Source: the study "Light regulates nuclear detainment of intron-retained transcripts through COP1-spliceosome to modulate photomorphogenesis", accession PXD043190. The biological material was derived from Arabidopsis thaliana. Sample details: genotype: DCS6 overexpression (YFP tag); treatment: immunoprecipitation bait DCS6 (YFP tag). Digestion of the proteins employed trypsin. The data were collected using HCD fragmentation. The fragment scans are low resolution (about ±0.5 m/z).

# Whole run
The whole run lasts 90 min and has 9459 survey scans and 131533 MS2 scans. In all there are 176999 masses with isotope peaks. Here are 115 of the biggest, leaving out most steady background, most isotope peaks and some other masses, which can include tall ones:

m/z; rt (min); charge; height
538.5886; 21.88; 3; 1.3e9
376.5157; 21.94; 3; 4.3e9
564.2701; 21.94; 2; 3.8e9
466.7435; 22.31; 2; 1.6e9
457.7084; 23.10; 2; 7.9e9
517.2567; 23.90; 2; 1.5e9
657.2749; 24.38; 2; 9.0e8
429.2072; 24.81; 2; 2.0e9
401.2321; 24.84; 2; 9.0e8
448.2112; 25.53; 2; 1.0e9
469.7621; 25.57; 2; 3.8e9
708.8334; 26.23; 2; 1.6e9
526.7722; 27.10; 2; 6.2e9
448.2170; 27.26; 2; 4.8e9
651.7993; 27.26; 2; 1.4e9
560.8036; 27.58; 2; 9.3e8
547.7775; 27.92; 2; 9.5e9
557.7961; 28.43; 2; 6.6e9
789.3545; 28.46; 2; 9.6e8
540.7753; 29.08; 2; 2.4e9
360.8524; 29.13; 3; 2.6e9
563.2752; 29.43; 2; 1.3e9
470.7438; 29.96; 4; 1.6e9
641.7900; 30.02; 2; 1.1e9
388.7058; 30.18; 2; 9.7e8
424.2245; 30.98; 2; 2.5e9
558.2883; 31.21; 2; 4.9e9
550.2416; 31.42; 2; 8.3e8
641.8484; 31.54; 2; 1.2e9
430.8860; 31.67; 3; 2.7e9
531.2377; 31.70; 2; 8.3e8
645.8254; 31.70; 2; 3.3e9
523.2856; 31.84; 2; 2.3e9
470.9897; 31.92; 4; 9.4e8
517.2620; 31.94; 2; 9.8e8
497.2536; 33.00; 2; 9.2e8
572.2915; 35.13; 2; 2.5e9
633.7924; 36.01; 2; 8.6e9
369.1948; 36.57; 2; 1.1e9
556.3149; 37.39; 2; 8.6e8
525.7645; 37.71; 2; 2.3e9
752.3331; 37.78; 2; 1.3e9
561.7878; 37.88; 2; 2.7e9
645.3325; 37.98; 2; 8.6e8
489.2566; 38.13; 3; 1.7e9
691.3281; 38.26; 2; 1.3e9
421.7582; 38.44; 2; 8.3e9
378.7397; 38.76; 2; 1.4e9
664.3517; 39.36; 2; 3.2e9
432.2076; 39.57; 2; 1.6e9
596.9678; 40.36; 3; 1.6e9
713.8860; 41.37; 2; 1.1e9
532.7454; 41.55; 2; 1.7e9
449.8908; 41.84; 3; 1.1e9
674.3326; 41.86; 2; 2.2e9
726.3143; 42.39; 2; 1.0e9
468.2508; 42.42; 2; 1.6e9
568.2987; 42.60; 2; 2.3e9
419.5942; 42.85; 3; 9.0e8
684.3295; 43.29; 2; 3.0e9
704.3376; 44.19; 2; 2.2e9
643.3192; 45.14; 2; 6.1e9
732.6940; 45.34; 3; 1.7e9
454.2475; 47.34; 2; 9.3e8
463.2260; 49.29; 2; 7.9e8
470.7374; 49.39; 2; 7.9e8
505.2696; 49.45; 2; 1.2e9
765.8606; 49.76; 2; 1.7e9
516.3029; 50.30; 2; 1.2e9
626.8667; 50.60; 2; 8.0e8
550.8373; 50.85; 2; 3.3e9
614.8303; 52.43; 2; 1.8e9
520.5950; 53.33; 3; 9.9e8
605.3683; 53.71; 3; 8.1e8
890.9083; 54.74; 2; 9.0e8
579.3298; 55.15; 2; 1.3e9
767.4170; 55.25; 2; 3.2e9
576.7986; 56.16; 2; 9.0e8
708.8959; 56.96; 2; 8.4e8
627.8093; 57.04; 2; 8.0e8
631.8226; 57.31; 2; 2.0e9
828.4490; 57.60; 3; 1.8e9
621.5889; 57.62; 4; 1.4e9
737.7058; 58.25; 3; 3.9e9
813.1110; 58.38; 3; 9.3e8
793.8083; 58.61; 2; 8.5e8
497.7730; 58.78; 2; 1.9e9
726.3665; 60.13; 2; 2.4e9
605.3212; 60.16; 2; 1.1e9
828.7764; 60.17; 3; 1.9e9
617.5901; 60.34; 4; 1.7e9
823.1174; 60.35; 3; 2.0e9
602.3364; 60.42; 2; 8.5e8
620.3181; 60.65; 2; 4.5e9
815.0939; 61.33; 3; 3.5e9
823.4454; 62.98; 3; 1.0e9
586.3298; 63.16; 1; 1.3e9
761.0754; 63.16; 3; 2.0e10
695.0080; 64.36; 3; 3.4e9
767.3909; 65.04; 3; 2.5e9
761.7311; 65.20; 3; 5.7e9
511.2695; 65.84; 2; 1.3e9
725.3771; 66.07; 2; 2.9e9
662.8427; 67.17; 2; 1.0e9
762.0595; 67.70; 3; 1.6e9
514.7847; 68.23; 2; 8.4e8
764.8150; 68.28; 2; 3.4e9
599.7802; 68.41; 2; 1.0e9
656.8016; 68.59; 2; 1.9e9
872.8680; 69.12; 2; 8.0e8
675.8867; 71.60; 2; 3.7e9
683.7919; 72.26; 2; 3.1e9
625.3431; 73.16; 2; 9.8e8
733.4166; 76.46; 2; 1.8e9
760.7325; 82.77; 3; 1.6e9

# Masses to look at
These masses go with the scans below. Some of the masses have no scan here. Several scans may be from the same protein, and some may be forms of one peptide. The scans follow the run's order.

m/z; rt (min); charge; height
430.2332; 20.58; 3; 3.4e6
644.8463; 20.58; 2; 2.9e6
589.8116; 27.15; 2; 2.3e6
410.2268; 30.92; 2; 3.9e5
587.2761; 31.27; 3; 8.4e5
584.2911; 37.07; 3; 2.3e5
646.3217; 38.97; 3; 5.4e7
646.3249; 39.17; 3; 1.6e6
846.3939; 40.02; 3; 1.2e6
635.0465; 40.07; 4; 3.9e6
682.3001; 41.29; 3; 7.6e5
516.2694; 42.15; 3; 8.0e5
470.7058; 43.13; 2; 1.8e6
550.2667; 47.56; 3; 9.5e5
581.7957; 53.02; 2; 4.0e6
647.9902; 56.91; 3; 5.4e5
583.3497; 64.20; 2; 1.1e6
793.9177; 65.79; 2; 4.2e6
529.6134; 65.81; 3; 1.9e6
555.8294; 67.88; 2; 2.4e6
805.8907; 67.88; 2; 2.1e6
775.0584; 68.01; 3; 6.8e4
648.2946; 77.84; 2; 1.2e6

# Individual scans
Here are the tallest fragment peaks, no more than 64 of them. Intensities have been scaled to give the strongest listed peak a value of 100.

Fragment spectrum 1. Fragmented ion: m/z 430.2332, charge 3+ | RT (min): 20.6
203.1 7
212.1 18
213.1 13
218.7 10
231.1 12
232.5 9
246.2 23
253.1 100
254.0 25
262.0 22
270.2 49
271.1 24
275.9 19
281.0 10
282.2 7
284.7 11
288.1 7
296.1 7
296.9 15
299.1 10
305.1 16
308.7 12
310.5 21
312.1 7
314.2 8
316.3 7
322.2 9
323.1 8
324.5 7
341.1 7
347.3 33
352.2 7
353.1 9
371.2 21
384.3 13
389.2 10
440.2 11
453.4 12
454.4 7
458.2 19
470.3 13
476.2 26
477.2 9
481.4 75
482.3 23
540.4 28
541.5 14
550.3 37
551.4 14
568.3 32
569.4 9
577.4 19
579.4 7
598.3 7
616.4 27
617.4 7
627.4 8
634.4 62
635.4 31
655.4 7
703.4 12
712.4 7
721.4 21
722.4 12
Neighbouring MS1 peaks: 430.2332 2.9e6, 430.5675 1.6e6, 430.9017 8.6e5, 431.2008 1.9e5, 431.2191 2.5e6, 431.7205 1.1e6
Candidate sequences:
1) LRPNSSGTETVK 0.99
What each peak is: {"253.1": "b2-NH3+", "481.4": "b4+", "634.4": "y6+", "270.2": "b2+", "550.3": "b5-H2O+", "347.3": "y3+", "568.3": "b5+", "635.4": "y6+ isotope", "540.4": "a5+", "476.2": "y4+", "246.2": "y2+", "482.3": "b4+ isotope", "721.4": "y7+", "577.4": "y5+", "722.4": "y7+ isotope", "284.7": "b5++", "569.4": "b5+ isotope", "477.2": "y4+ isotope", "352.2": "y7-H2O++", "712.4": "b7+", "655.4": "b6+", "579.4": "y11-H2O++"}

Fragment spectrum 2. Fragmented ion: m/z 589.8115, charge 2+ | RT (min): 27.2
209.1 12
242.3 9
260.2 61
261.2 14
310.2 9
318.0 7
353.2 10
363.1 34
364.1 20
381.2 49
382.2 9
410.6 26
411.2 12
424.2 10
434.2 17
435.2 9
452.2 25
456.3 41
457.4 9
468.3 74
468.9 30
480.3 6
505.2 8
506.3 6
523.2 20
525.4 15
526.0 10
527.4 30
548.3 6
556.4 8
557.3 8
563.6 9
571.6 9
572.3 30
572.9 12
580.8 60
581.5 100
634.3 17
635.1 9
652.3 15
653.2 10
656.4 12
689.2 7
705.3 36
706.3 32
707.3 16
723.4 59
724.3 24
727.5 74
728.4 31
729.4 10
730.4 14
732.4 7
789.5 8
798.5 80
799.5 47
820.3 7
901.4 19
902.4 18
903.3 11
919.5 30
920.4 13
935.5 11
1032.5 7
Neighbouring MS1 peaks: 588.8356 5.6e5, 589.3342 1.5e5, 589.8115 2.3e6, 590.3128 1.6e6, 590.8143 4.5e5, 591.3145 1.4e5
Candidate sequences:
1) ENHAAEAPVLK 0.99
What each peak is: {"798.5": "y8+", "727.5": "y7+", "468.3": "y9++", "260.2": "y2+", "580.8": "precursor-H2O++", "723.4": "b7+", "381.2": "b3+", "799.5": "y8+ isotope", "456.3": "y4+", "705.3": "b7-H2O+", "363.1": "b3-H2O+", "728.4": "y7+ isotope", "527.4": "y5+", "919.5": "b9+", "452.2": "b4+", "724.3": "b7+ isotope", "523.2": "b5+", "901.4": "b9-H2O+", "434.2": "b4-H2O+", "634.3": "b6-H2O+", "652.3": "b6+", "525.4": "y10++", "920.4": "b9+ isotope", "656.4": "y6+", "935.5": "y9+", "424.2": "a4+", "353.2": "a3+", "635.1": "b6-H2O+ isotope", "382.2": "b3+ isotope", "457.4": "y4+ isotope", "242.3": "y2-H2O+", "505.2": "b5-H2O+", "820.3": "b8+"}

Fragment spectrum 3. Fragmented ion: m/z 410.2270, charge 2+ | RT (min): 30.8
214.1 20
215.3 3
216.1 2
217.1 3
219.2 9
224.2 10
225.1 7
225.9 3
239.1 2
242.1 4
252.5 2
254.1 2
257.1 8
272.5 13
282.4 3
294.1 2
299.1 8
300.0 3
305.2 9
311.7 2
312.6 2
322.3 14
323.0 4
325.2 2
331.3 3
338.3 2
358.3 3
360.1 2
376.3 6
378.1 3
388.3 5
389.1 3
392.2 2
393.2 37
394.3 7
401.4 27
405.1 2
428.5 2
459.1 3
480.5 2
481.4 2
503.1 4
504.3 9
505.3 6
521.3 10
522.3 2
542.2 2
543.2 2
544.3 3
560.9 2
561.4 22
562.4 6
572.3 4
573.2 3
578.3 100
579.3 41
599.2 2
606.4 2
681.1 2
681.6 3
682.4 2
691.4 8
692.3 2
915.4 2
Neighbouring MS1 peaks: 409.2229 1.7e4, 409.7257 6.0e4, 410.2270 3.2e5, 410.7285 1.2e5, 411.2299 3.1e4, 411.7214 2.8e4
Candidate sequences:
1) QIGQAFR 0.99
What each peak is: {"578.3": "y5+", "579.3": "y5+ isotope", "393.2": "y3+", "401.4": "precursor-H2O++", "561.4": "y5-NH3+", "214.1": "a2+", "322.3": "y2+", "521.3": "y4+", "224.2": "b2-H2O+", "504.3": "y4-NH3+", "305.2": "y2-NH3+", "691.4": "y6+", "394.3": "y3+ isotope", "562.4": "y5-NH3+ isotope", "376.3": "y3-NH3+", "242.1": "b2+", "692.3": "y6+ isotope", "522.3": "y4+ isotope"}

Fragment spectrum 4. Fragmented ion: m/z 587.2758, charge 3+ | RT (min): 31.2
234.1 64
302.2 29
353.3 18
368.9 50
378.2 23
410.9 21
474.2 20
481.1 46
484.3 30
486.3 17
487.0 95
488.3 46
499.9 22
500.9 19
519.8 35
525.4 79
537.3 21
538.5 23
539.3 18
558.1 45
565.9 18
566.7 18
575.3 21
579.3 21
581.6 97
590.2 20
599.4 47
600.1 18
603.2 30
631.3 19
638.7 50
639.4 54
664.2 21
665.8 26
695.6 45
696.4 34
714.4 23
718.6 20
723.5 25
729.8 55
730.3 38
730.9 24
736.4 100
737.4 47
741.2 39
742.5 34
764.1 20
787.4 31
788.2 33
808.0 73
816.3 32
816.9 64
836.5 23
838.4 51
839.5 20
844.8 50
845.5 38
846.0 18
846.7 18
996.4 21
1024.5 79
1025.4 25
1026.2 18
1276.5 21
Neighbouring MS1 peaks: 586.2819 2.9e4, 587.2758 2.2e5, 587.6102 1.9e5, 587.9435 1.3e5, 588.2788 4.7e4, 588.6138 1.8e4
Candidate sequences:
1) ADDGPREPWHDLHSK 0.99
What each peak is: {"736.4": "y6+", "487.0": "y12+++", "525.4": "y13+++", "1024.5": "b9+", "234.1": "y2+", "729.8": "y12++", "838.4": "b8+", "368.9": "y6++", "638.7": "b11++", "844.8": "y14++", "599.4": "y5+", "737.4": "y6+ isotope", "695.6": "b12++", "741.2": "b7+", "787.4": "y13++", "484.3": "y4+", "302.2": "b3+", "1025.4": "b9+ isotope", "410.9": "b8-H2O++", "575.3": "y9++", "1276.5": "b11+", "764.1": "b13++", "839.5": "b8+ isotope", "353.3": "y3-H2O+", "565.9": "y9-H2O++"}

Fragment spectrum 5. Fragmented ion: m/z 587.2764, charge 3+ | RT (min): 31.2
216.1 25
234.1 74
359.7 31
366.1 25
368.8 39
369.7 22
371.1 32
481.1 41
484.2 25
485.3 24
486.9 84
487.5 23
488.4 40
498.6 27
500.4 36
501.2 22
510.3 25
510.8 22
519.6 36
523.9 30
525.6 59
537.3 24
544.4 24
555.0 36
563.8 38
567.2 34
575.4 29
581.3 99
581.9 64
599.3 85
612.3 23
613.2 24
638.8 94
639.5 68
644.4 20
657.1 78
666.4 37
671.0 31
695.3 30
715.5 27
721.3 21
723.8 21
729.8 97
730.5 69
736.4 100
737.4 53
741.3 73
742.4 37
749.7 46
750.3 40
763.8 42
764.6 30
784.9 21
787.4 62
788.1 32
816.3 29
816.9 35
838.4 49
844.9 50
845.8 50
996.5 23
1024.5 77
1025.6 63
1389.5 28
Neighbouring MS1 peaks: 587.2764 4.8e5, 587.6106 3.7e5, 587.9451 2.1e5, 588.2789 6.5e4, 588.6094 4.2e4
The same precursor as scan 4 and at about the same time. Shared peaks include that scan's y5+, y6+, y6++, y12++, y12+++, y13++, y13+++ and y14++.
Candidate sequences:
1) ADDGPREPWHDLHSK 0.99
What each peak is: {"736.4": "y6+", "729.8": "y12++", "638.8": "b11++", "599.3": "y5+", "486.9": "y12+++", "1024.5": "b9+", "234.1": "y2+", "741.3": "b7+", "1025.6": "b9+ isotope", "787.4": "y13++", "525.6": "y13+++", "737.4": "y6+ isotope", "844.9": "y14++", "838.4": "b8+", "763.8": "b13++", "368.8": "y6++", "563.8": "y14+++", "742.4": "b7+ isotope", "371.1": "y3+ or b7++", "695.3": "b12++", "1389.5": "b12+", "510.3": "y8++", "484.2": "y4+", "216.1": "y2-H2O+", "996.5": "a9+", "612.3": "b6+"}

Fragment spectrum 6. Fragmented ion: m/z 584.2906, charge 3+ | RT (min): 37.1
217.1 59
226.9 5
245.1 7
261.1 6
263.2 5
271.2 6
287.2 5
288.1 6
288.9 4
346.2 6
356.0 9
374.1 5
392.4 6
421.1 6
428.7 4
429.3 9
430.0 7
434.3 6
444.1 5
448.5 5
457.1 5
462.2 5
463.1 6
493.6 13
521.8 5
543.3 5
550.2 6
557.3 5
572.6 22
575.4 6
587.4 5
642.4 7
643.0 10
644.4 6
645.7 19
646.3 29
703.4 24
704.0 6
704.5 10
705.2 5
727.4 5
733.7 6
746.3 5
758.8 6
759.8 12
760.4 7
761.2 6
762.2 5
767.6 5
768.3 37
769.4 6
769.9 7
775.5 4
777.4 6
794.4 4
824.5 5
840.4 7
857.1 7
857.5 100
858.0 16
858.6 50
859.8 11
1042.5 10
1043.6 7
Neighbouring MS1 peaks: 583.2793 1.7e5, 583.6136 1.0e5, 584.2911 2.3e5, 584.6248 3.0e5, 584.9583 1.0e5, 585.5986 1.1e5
Candidate sequences:
1) SEEDFTGKPGQSTVLR 0.99
What each peak is: {"857.5": "y8+", "217.1": "b2+", "768.3": "y14++", "646.3": "y12++", "703.4": "y6+", "572.6": "y11++", "493.6": "y9++", "1042.5": "y10+", "429.3": "y8++", "760.4": "y7+", "1043.6": "y10+ isotope", "346.2": "b3+", "575.4": "y5+", "557.3": "y5-H2O+", "521.8": "y10++"}

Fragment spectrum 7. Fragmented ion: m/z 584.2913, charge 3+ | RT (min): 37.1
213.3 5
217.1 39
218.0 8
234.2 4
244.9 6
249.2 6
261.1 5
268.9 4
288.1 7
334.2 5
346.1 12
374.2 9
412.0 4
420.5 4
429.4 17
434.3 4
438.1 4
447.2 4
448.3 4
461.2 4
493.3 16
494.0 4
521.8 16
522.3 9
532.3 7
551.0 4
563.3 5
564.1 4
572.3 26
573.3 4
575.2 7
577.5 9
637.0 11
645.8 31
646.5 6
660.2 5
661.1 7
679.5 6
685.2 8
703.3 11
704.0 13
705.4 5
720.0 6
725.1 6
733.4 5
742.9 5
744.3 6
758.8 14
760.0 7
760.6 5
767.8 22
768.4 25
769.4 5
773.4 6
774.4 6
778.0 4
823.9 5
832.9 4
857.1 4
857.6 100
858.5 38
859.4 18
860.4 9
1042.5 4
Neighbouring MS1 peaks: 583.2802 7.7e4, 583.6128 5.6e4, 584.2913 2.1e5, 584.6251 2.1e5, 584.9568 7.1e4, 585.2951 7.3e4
Same precursor as scan 6 and at about the same time. Recurring here: that scan's y5+, y8+, y8++, y9++, y10+, y10++, y11++ and y14++.
Candidate sequences:
1) SEEDFTGKPGQSTVLR 0.99
What each peak is: {"857.6": "y8+", "217.1": "b2+", "858.5": "y8+ isotope", "645.8": "y12++", "572.3": "y11++", "768.4": "y14++", "429.4": "y8++", "493.3": "y9++", "521.8": "y10++", "758.8": "y14-H2O++", "346.1": "b3+", "637.0": "y12-H2O++", "703.3": "y6+ or y13++", "685.2": "y6-H2O+", "575.2": "y5+", "461.2": "b4+", "1042.5": "y10+"}

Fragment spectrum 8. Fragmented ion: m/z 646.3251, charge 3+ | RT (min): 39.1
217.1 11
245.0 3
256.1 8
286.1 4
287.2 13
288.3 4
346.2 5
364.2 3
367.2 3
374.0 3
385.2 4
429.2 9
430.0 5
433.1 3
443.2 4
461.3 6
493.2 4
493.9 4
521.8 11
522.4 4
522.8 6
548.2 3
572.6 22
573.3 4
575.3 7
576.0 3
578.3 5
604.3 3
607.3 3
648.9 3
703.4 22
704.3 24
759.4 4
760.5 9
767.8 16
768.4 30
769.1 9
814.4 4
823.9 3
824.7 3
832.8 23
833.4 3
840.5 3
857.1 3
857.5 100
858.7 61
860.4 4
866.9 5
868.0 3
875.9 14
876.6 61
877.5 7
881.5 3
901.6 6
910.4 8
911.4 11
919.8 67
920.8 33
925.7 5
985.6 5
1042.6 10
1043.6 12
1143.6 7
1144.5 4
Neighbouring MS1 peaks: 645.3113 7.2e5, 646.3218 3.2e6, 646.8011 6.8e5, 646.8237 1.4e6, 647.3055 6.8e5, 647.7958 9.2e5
Compared with scan 7, this peptide measures about 186.10 Da heavier. Recurring here: scan 7's y5+, y8+, y8++, y10+, y10++, y11++ and y14++.
Candidate sequences:
1) VSSEEDFTGKPGQSTVLR 0.99
What each peak is: {"857.5": "y8+", "919.8": "y17++", "858.7": "y8+ isotope", "768.4": "y14++", "832.8": "y15++", "703.4": "y6+", "572.6": "y11++", "875.9": "y16++", "521.8": "y10++", "1042.6": "y10+", "760.5": "y7+", "429.2": "y8++", "1143.6": "y11+", "575.3": "y5+", "985.6": "y9+", "385.2": "b4-H2O+", "1144.5": "y11+ isotope", "840.5": "y8-NH3+"}

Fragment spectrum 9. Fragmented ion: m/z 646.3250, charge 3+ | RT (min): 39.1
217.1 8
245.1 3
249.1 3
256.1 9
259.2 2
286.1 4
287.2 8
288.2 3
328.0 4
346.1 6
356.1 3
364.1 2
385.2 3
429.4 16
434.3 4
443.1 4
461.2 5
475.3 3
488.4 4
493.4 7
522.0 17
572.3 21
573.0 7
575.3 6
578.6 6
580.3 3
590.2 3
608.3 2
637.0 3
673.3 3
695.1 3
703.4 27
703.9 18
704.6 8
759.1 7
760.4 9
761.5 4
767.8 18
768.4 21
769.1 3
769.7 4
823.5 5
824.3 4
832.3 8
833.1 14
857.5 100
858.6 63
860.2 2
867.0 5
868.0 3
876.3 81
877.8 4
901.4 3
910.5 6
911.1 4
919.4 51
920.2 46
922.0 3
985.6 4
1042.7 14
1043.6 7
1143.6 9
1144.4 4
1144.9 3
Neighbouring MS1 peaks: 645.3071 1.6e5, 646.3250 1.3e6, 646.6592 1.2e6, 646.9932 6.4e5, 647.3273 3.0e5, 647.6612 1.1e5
The same precursor as scan 8 and at about the same time. Recurring here: scan 8's y9+, y10+, y10++, y11+, y11++, y15++, y16++ and y17++.
Candidate sequences:
1) VSSEEDFTGKPGQSTVLR 0.99
What each peak is: {"857.5": "y8+", "876.3": "y16++", "858.6": "y8+ isotope", "919.4": "y17++", "703.4": "y6+ or y13++", "572.3": "y11++", "767.8": "y14++", "522.0": "y10++", "429.4": "y8++", "1042.7": "y10+", "256.1": "b3-H2O+", "1143.6": "y11+", "760.4": "y7+", "832.3": "y15++", "1043.6": "y10+ isotope", "493.4": "y9++", "575.3": "y5+", "985.6": "y9+", "1144.4": "y11+ isotope", "761.5": "y7+ isotope", "488.4": "y4+", "385.2": "b4-H2O+"}

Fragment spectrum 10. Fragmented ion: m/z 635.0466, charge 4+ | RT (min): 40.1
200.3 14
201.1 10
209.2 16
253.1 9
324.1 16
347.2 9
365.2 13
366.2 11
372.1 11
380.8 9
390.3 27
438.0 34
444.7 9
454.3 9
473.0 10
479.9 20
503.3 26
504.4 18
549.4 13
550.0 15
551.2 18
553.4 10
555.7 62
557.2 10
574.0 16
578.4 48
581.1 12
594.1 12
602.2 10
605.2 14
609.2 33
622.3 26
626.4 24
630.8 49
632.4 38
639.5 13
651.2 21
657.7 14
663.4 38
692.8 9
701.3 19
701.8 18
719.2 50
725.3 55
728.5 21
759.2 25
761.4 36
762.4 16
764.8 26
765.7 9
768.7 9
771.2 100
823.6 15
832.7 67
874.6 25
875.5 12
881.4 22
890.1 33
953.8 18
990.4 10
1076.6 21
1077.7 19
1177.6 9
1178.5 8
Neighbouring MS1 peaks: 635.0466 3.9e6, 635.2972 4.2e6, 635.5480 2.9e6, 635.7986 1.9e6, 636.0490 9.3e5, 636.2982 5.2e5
Candidate sequences:
1) NLHADAHDFDSHTSDLEEISRK 0.99
What each peak is: {"771.2": "y20+++", "832.7": "y14++ or b15++", "555.7": "y14+++ or b15+++", "725.3": "y19+++", "630.8": "precursor-H2O++++", "632.4": "y5+", "663.4": "y17+++", "761.4": "y6+", "438.0": "b8++ or y7++", "890.1": "y15++", "390.3": "y3+", "622.3": "b6+", "503.3": "y4+", "874.6": "y7+", "759.2": "y13++", "1076.6": "y9+", "551.2": "b5+", "762.4": "y6+ isotope", "823.6": "b15-H2O++ or y14-H2O++", "365.2": "b3+", "875.5": "y7+ isotope", "347.2": "b3-H2O+", "1177.6": "y10+"}

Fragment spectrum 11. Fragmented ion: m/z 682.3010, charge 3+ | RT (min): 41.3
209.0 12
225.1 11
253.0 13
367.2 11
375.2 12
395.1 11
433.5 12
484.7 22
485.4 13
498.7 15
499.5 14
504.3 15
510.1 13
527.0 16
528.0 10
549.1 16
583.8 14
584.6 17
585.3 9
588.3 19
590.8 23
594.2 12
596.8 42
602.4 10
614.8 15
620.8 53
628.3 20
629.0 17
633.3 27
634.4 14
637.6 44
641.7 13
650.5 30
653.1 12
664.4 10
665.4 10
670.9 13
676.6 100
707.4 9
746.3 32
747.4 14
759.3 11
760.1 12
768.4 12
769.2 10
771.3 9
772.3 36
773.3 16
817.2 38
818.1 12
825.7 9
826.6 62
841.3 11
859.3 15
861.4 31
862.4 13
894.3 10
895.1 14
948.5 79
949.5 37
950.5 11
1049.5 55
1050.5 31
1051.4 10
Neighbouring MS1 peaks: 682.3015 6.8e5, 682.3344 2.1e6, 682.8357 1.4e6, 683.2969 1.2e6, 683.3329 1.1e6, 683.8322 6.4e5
Candidate sequences:
1) ADAHDFDSHTSDLEEISR 0.99
What each peak is: {"676.6": "precursor-H2O+++", "948.5": "y8+", "1049.5": "y9+", "637.6": "y11++", "596.8": "y15+++", "949.5": "y8+ isotope", "772.3": "b7+", "746.3": "y6+", "1050.5": "y9+ isotope", "861.4": "y7+", "650.5": "b12++", "633.3": "y5+", "773.3": "b7+ isotope", "549.1": "b10++", "498.7": "b9++", "859.3": "b8+", "504.3": "y4+", "747.4": "y6+ isotope", "634.4": "y5+ isotope", "583.8": "b11-H2O++", "862.4": "y7+ isotope", "375.2": "y3+", "768.4": "y13++", "594.2": "y10++", "841.3": "b8-H2O+", "395.1": "b4+", "894.3": "y15++", "771.3": "b14++"}

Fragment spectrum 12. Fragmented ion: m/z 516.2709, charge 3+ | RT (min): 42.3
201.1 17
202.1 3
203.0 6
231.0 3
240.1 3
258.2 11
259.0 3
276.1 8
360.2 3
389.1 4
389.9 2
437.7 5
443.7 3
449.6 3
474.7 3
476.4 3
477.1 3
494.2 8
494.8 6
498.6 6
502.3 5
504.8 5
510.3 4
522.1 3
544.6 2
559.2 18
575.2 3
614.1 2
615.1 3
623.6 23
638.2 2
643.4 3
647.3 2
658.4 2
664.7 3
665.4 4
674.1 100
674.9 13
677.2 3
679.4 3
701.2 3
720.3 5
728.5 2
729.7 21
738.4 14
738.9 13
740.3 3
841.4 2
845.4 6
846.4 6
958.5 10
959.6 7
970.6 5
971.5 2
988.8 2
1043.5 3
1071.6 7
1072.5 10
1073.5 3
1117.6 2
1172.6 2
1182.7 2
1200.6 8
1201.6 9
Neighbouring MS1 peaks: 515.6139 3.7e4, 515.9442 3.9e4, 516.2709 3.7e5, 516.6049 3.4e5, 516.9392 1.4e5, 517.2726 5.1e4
Candidate sequences:
1) AETEEIRSELLEK 0.99
What each peak is: {"674.1": "y11++", "623.6": "y10++", "729.7": "y12-H2O++", "559.2": "y9++", "201.1": "b2+", "738.4": "y12++", "258.2": "y2-H2O+", "494.2": "y8++", "276.1": "y2+", "502.3": "y4+", "437.7": "y7++", "389.1": "y3+"}

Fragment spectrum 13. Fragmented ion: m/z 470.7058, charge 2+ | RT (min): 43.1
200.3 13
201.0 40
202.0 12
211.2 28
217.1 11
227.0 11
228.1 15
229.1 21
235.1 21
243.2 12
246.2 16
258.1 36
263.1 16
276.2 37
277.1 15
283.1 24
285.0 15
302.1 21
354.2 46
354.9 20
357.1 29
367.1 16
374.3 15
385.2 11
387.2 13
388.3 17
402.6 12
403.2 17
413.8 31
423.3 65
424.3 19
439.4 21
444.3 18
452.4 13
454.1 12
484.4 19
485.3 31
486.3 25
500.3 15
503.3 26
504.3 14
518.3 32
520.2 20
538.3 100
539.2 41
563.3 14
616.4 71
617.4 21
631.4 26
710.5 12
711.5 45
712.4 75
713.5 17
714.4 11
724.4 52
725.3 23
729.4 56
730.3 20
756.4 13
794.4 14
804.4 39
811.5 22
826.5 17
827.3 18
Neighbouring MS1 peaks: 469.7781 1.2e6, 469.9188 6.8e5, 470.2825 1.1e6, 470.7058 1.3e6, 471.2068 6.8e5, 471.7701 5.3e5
Candidate sequences:
1) ESWDFEK 0.99
What each peak is: {"538.3": "y4+", "423.3": "y3+", "724.4": "y5+", "539.2": "y4+ isotope", "276.2": "y2+", "518.3": "b4+", "725.3": "y5+ isotope", "811.5": "y6+", "424.3": "y3+ isotope", "403.2": "b3+", "500.3": "b4-H2O+", "794.4": "b6+ or y6-NH3+", "217.1": "b2+", "385.2": "b3-H2O+"}

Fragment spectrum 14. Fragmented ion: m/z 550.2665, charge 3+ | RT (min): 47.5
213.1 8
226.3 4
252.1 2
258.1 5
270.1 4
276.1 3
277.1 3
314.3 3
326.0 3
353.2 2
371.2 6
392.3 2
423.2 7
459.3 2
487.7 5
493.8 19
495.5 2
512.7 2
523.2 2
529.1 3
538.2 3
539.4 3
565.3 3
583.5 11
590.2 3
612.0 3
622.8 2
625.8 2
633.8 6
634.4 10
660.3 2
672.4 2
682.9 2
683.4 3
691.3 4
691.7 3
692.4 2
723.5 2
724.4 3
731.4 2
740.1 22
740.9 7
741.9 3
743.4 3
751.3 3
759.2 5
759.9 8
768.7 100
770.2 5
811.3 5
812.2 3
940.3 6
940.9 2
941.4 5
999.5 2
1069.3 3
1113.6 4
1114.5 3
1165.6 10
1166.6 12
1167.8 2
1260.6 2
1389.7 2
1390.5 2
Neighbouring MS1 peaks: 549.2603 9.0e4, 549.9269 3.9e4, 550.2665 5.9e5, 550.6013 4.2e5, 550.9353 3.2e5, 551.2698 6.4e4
Relative to scan 13, the neutral mass is about 708.38 Da heavier. Shared peaks include scan 13's y2+, y3+, y4+, y5+ and y6+.
Candidate sequences:
1) IGPDTPKESWDFEK 0.99
What each peak is: {"768.7": "y13++", "740.1": "y12++", "493.8": "y12+++", "583.5": "y9++", "1165.6": "y9+", "423.2": "y3+", "940.3": "y7+", "633.8": "y10++", "811.3": "y6+", "258.1": "y2-H2O+", "276.1": "y2+", "724.4": "y5+", "812.2": "y6+ isotope", "538.2": "y4+"}

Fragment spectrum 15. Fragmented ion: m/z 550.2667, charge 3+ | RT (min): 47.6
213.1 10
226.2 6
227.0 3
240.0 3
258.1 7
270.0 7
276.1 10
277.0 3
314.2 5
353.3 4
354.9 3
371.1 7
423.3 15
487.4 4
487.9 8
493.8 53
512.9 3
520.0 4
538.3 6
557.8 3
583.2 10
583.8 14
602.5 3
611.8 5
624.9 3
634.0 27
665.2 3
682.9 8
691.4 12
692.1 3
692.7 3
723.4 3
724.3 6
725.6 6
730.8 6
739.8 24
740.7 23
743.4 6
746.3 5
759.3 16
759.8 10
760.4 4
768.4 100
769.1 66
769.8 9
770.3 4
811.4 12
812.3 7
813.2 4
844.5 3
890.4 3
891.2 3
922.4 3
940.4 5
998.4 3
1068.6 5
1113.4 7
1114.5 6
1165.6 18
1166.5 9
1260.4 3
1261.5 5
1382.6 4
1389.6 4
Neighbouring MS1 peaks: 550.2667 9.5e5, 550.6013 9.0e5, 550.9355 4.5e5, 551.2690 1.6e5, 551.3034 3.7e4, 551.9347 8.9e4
The same precursor as scan 14 and at about the same time. The peaks in common include scan 14's y6+, y7+, y9+, y9++, y10++, y12++, y12+++ and y13++.
Candidate sequences:
1) IGPDTPKESWDFEK 0.99
What each peak is: {"768.4": "y13++", "493.8": "y12+++", "634.0": "y10++", "739.8": "y12++", "1165.6": "y9+", "423.3": "y3+", "691.4": "y11++ or b7-H2O+", "811.4": "y6+", "583.2": "y9++", "276.1": "y2+", "759.8": "y13-H2O++ or y13-NH3++", "1166.5": "y9+ isotope", "258.1": "y2-H2O+", "812.3": "y6+ isotope", "538.3": "y4+", "724.3": "y5+", "1068.6": "y8+", "940.4": "y7+", "922.4": "y7-H2O+"}

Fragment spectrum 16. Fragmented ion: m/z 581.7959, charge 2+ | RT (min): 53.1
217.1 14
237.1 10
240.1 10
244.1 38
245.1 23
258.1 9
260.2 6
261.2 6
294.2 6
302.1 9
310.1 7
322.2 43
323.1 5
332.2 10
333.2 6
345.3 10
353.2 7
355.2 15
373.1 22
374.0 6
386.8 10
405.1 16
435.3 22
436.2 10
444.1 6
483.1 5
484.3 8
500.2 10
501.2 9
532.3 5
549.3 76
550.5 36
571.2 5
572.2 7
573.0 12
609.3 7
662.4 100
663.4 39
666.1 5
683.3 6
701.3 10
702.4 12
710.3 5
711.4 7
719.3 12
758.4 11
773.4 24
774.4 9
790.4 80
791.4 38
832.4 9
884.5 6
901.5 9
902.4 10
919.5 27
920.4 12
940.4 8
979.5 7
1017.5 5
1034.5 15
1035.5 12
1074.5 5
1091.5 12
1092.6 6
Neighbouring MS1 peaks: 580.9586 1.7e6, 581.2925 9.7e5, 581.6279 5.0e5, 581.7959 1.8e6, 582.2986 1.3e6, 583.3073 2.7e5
Candidate sequences:
1) AGDEQLNLFR 0.99
What each peak is: {"662.4": "y5+", "790.4": "y6+", "549.3": "y4+", "322.2": "y2+", "663.4": "y5+ isotope", "791.4": "y6+ isotope", "244.1": "b3+", "550.5": "y4+ isotope", "919.5": "y7+", "773.4": "y6-NH3+", "373.1": "b4+", "435.3": "y3+", "1034.5": "y8+", "355.2": "b4-H2O+", "573.0": "precursor-H2O++", "920.4": "y7+ isotope", "1091.5": "y9+", "1035.5": "y8+ isotope", "902.4": "y7-NH3+", "901.5": "y7-H2O+", "774.4": "y6-NH3+ isotope", "484.3": "b5-NH3+", "711.4": "b7-NH3+", "1092.6": "y9+ isotope", "374.0": "b4+ isotope", "710.3": "b7-H2O+", "483.1": "b5-H2O+", "1074.5": "y9-NH3+", "532.3": "y4-NH3+", "1017.5": "y8-NH3+"}

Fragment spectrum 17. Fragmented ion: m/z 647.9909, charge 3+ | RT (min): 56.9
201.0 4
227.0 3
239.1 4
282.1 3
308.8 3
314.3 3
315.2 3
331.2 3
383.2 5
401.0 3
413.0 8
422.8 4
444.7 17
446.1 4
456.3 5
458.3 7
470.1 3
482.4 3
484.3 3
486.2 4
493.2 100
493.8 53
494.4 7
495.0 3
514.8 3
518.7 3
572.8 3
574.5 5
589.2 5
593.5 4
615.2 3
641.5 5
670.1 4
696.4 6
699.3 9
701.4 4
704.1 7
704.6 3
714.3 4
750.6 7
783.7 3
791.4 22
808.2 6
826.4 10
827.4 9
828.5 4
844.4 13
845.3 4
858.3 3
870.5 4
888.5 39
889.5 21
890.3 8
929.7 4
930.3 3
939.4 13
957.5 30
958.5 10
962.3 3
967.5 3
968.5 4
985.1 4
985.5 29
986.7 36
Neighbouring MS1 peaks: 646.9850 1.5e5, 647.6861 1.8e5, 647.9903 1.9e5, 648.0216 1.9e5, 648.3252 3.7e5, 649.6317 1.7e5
Candidate sequences:
1) GKEEPESSLPPSMDGLLR 0.99
What each peak is: {"493.2": "y9++", "888.5": "y8+", "957.5": "b9+", "985.5": "y9+", "791.4": "y7+", "889.5": "y8+ isotope", "444.7": "y8++", "844.4": "b8+", "939.4": "b9-H2O+", "826.4": "b8-H2O+", "958.5": "b9+ isotope", "458.3": "y4+", "701.4": "y13++", "845.3": "b8+ isotope", "593.5": "y11++", "967.5": "y9-H2O+"}

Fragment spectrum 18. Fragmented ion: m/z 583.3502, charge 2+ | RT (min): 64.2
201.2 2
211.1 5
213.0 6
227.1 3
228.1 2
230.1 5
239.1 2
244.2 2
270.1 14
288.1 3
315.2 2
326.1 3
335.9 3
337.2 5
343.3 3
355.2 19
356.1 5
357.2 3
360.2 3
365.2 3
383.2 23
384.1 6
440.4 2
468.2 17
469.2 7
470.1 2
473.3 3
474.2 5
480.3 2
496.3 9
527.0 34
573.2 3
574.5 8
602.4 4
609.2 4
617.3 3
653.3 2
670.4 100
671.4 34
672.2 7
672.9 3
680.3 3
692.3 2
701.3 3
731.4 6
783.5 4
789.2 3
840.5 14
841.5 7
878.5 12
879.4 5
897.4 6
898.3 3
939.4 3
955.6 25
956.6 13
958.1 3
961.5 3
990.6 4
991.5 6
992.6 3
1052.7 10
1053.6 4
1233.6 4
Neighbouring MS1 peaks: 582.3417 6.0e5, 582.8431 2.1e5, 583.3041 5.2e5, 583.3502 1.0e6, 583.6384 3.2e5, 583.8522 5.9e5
Candidate sequences:
1) LPDGLPVSVLR 0.99
What each peak is: {"670.4": "y6+", "671.4": "y6+ isotope", "527.0": "y10++", "955.6": "y9+", "383.2": "b4+", "355.2": "a4+", "468.2": "a5+", "840.5": "y8+", "270.1": "y2-H2O+", "956.6": "y9+ isotope", "878.5": "b9+", "1052.7": "y10+", "496.3": "b5+", "841.5": "y8+ isotope", "991.5": "b10+", "384.1": "b4+ isotope", "211.1": "b2+", "474.2": "y4+", "879.4": "b9+ isotope", "1053.6": "y10+ isotope", "783.5": "y7+", "326.1": "b3+", "992.6": "b10+ isotope", "288.1": "y2+", "365.2": "b4-H2O+", "653.3": "y6-NH3+", "692.3": "b7+"}

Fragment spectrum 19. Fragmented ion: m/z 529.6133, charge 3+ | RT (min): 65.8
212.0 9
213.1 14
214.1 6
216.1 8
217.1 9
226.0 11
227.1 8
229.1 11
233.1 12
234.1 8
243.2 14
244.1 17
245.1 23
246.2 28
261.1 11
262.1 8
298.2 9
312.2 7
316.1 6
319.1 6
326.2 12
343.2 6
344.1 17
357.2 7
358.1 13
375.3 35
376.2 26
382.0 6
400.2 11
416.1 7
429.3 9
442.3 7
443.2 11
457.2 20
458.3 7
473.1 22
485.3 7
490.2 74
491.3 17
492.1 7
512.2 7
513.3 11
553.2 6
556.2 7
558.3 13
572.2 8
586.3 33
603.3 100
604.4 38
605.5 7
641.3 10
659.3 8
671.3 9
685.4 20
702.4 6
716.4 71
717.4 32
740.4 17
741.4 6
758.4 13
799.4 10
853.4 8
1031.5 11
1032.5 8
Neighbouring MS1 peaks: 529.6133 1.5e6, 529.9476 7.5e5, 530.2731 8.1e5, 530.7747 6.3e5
Candidate sequences:
1) VIDEVDSILIDEAR 0.99
What each peak is: {"603.3": "y5+", "490.2": "y4+", "716.4": "y6+", "604.4": "y5+ isotope", "375.3": "y3+", "586.3": "y5-NH3+", "717.4": "y6+ isotope", "246.2": "y2+", "457.2": "b4+", "491.3": "y4+ isotope", "213.1": "b2+", "358.1": "y3-NH3+", "758.4": "b7+", "1031.5": "y9+", "229.1": "y2-NH3+ or b4++", "671.3": "b6+ or b12++", "853.4": "b8-H2O+", "1032.5": "y9+ isotope", "556.2": "b5+", "458.3": "b4+ isotope", "357.2": "y3-H2O+"}

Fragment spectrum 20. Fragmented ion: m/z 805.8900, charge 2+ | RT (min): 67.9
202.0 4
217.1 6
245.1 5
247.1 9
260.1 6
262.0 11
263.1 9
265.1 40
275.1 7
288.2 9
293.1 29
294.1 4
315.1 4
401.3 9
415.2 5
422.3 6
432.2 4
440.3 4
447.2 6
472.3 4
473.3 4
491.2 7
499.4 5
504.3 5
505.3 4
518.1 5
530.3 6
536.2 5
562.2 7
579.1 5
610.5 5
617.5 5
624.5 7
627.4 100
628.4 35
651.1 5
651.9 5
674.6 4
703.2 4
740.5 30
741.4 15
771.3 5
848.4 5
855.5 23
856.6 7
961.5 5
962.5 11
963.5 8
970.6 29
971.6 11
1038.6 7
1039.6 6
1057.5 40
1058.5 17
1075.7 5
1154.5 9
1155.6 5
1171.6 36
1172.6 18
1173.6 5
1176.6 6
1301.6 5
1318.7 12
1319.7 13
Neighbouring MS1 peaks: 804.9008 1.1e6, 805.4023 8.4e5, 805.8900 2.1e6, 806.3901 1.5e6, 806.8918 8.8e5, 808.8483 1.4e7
Candidate sequences:
1) EYFNSDDIPELIR 0.99
What each peak is: {"627.4": "y5+", "265.1": "a2+", "1057.5": "y9+", "1171.6": "y10+", "628.4": "y5+ isotope", "740.5": "y6+", "293.1": "b2+", "970.6": "y8+", "855.5": "y7+", "1172.6": "y10+ isotope", "1058.5": "y9+ isotope", "1318.7": "y11+", "971.6": "y8+ isotope", "1154.5": "y10-NH3+", "288.2": "y2+", "401.3": "y3+", "856.6": "y7+ isotope", "275.1": "b2-H2O+", "530.3": "y4+", "422.3": "b3-H2O+", "536.2": "b4-H2O+", "1301.6": "y11-NH3+", "610.5": "y5-NH3+", "1155.6": "y10-NH3+ isotope", "440.3": "b3+"}

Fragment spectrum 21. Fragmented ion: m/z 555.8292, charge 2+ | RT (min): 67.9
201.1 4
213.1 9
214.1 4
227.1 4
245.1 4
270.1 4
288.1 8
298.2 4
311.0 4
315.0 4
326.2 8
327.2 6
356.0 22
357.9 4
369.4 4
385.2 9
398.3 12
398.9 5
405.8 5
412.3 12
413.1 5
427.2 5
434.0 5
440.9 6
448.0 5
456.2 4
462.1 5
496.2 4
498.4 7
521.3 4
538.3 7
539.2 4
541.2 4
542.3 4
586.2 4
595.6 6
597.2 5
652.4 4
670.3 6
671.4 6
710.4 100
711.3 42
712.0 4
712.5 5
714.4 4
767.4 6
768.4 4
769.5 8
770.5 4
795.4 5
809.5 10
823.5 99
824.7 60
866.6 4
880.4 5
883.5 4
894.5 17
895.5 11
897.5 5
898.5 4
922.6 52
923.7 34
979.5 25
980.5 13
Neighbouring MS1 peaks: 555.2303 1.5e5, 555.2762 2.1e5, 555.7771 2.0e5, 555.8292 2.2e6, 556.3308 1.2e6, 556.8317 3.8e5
Candidate sequences:
1) IDRIPDIVGL 0.99
What each peak is: {"710.4": "b6+", "823.5": "b7+", "824.7": "b7+ isotope", "922.6": "b8+", "711.3": "b6+ isotope", "923.7": "b8+ isotope", "979.5": "b9+", "356.0": "b6++", "894.5": "a8+", "412.3": "b7++", "385.2": "b3+", "288.1": "y3+", "795.4": "a7+", "201.1": "a2+"}

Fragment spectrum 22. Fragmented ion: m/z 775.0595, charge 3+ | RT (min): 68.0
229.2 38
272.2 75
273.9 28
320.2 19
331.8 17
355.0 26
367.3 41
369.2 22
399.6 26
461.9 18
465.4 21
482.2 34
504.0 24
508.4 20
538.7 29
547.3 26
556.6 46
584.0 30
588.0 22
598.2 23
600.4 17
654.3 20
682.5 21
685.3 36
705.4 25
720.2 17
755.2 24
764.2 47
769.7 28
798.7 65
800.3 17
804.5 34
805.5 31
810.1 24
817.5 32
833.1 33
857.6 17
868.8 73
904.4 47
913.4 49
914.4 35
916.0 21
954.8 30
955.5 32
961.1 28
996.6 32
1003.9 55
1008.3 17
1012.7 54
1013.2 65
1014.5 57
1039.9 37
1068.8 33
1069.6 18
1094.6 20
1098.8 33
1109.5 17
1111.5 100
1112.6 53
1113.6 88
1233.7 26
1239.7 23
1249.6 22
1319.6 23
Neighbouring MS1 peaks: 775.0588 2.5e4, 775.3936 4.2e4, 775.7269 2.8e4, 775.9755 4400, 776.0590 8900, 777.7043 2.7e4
Candidate sequences:
1) WLDTAARPWDPPLVQDGMVR 0.99
What each peak is: {"1111.5": "y10+", "272.2": "a2+", "868.8": "y15++", "1014.5": "y9+", "1012.7": "y18++", "1112.6": "y10+ isotope", "904.4": "y16++", "556.6": "y10++", "804.5": "y7+", "1068.8": "y19++", "273.9": "y2+", "547.3": "y10-H2O++", "705.4": "y6+", "810.1": "b14++", "755.2": "y13++", "1094.6": "y10-NH3+"}

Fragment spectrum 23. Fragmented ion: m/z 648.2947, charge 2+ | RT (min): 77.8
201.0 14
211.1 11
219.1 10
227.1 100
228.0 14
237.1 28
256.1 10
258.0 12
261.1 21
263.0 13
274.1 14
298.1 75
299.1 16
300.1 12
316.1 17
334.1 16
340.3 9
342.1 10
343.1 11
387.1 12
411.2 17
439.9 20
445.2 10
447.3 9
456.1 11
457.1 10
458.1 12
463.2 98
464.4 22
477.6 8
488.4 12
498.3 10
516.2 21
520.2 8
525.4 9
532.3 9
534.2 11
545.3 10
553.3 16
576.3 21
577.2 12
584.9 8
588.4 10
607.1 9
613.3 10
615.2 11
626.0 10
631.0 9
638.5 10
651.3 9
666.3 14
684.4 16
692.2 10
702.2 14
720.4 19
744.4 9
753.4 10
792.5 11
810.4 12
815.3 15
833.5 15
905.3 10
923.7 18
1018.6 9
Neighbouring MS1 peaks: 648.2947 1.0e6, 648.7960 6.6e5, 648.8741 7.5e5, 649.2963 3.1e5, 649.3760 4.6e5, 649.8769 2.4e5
Candidate sequences:
1) GESMDSLLPEAF 0.99
What each peak is: {"463.2": "y4+", "237.1": "y2+", "464.4": "y4+ isotope", "576.3": "y5+", "720.4": "b7+", "833.5": "b8+", "274.1": "b3+", "387.1": "b4-H2O+", "445.2": "y4-H2O+", "256.1": "b3-H2O+", "520.2": "b5+"}

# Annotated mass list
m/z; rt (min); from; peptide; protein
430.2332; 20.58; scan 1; LRPNSSGTETVK; MRF3
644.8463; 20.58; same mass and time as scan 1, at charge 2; LRPNSSGTETVK; MRF3
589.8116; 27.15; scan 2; ENHAAEAPVLK; MRF3
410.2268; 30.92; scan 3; QIGQAFR; At1g29880
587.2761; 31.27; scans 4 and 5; ADDGPREPWHDLHSK; PLDGAMMA1 (or a close relative)
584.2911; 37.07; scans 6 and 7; SEEDFTGKPGQSTVLR; LAP1
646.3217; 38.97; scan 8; VSSEEDFTGKPGQSTVLR; LAP1
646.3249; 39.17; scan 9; VSSEEDFTGKPGQSTVLR; LAP1
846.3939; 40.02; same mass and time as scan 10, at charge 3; NLHADAHDFDSHTSDLEEISRK; psaA
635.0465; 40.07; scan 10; NLHADAHDFDSHTSDLEEISRK; psaA
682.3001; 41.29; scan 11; ADAHDFDSHTSDLEEISR; psaA
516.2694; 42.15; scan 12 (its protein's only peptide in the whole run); AETEEIRSELLEK; SLH domain-containing protein (Q9LI75) (rests on one peptide)
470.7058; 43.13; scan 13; ESWDFEK; SECA1
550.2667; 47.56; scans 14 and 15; IGPDTPKESWDFEK; SECA1
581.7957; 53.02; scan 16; AGDEQLNLFR; At1g29880
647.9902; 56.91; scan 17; GKEEPESSLPPSMDGLLR; FLK
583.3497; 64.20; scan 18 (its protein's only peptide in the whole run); LPDGLPVSVLR; Bromo domain-containing protein (A0A5S9YCR6) (rests on one peptide)
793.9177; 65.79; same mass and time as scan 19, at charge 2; VIDEVDSILIDEAR; SECA1
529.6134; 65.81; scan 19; VIDEVDSILIDEAR; SECA1
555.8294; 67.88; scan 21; IDRIPDIVGL; PLDGAMMA1
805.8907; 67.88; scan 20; EYFNSDDIPELIR; MRF3
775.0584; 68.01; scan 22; WLDTAARPWDPPLVQDGMVR; Phosphoglycerate mutase family protein (F4JBU0)
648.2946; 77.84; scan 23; GESMDSLLPEAF; SECA1

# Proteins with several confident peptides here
- Scans 1, 2 and 20: 3 peptides of MA3 DOMAIN-CONTAINING TRANSLATION REGULATORY FACTOR 3 (MRF3, Q8W4Q4). These scans cover residues 327-337, 425-437 and 537-548 of its 702 residues.
- Scans 3 and 16: 2 peptides of Glycine--tRNA ligase, mitochondrial 1 (At1g29880, O23627). These scans cover residues 322-328 and 599-608 of its 729 residues.
- Scans 4, 5 and 21: 2 peptides of Phospholipase D gamma 1 (PLDGAMMA1, Q9T053). These scans cover residues 428-442 and 482-491 of its 858 residues. 1 of the peptides could also come from a close relative.
- Scans 6, 7, 8 and 9: 2 peptides of Leucine aminopeptidase 1 (LAP1, P30184). These scans cover residues 71-88 of its 520 residues.
- Scans 10 and 11: 2 peptides of Photosystem I P700 chlorophyll a apoprotein A1 (psaA, P56766). These scans cover residues 48-69 of its 750 residues.
- Scans 13, 14, 15, 19 and 23: 4 peptides of Protein translocase subunit SECA1, chloroplastic (SECA1, Q9SYI0). These scans cover residues 131-142, 281-294 and 838-851 of its 1022 residues.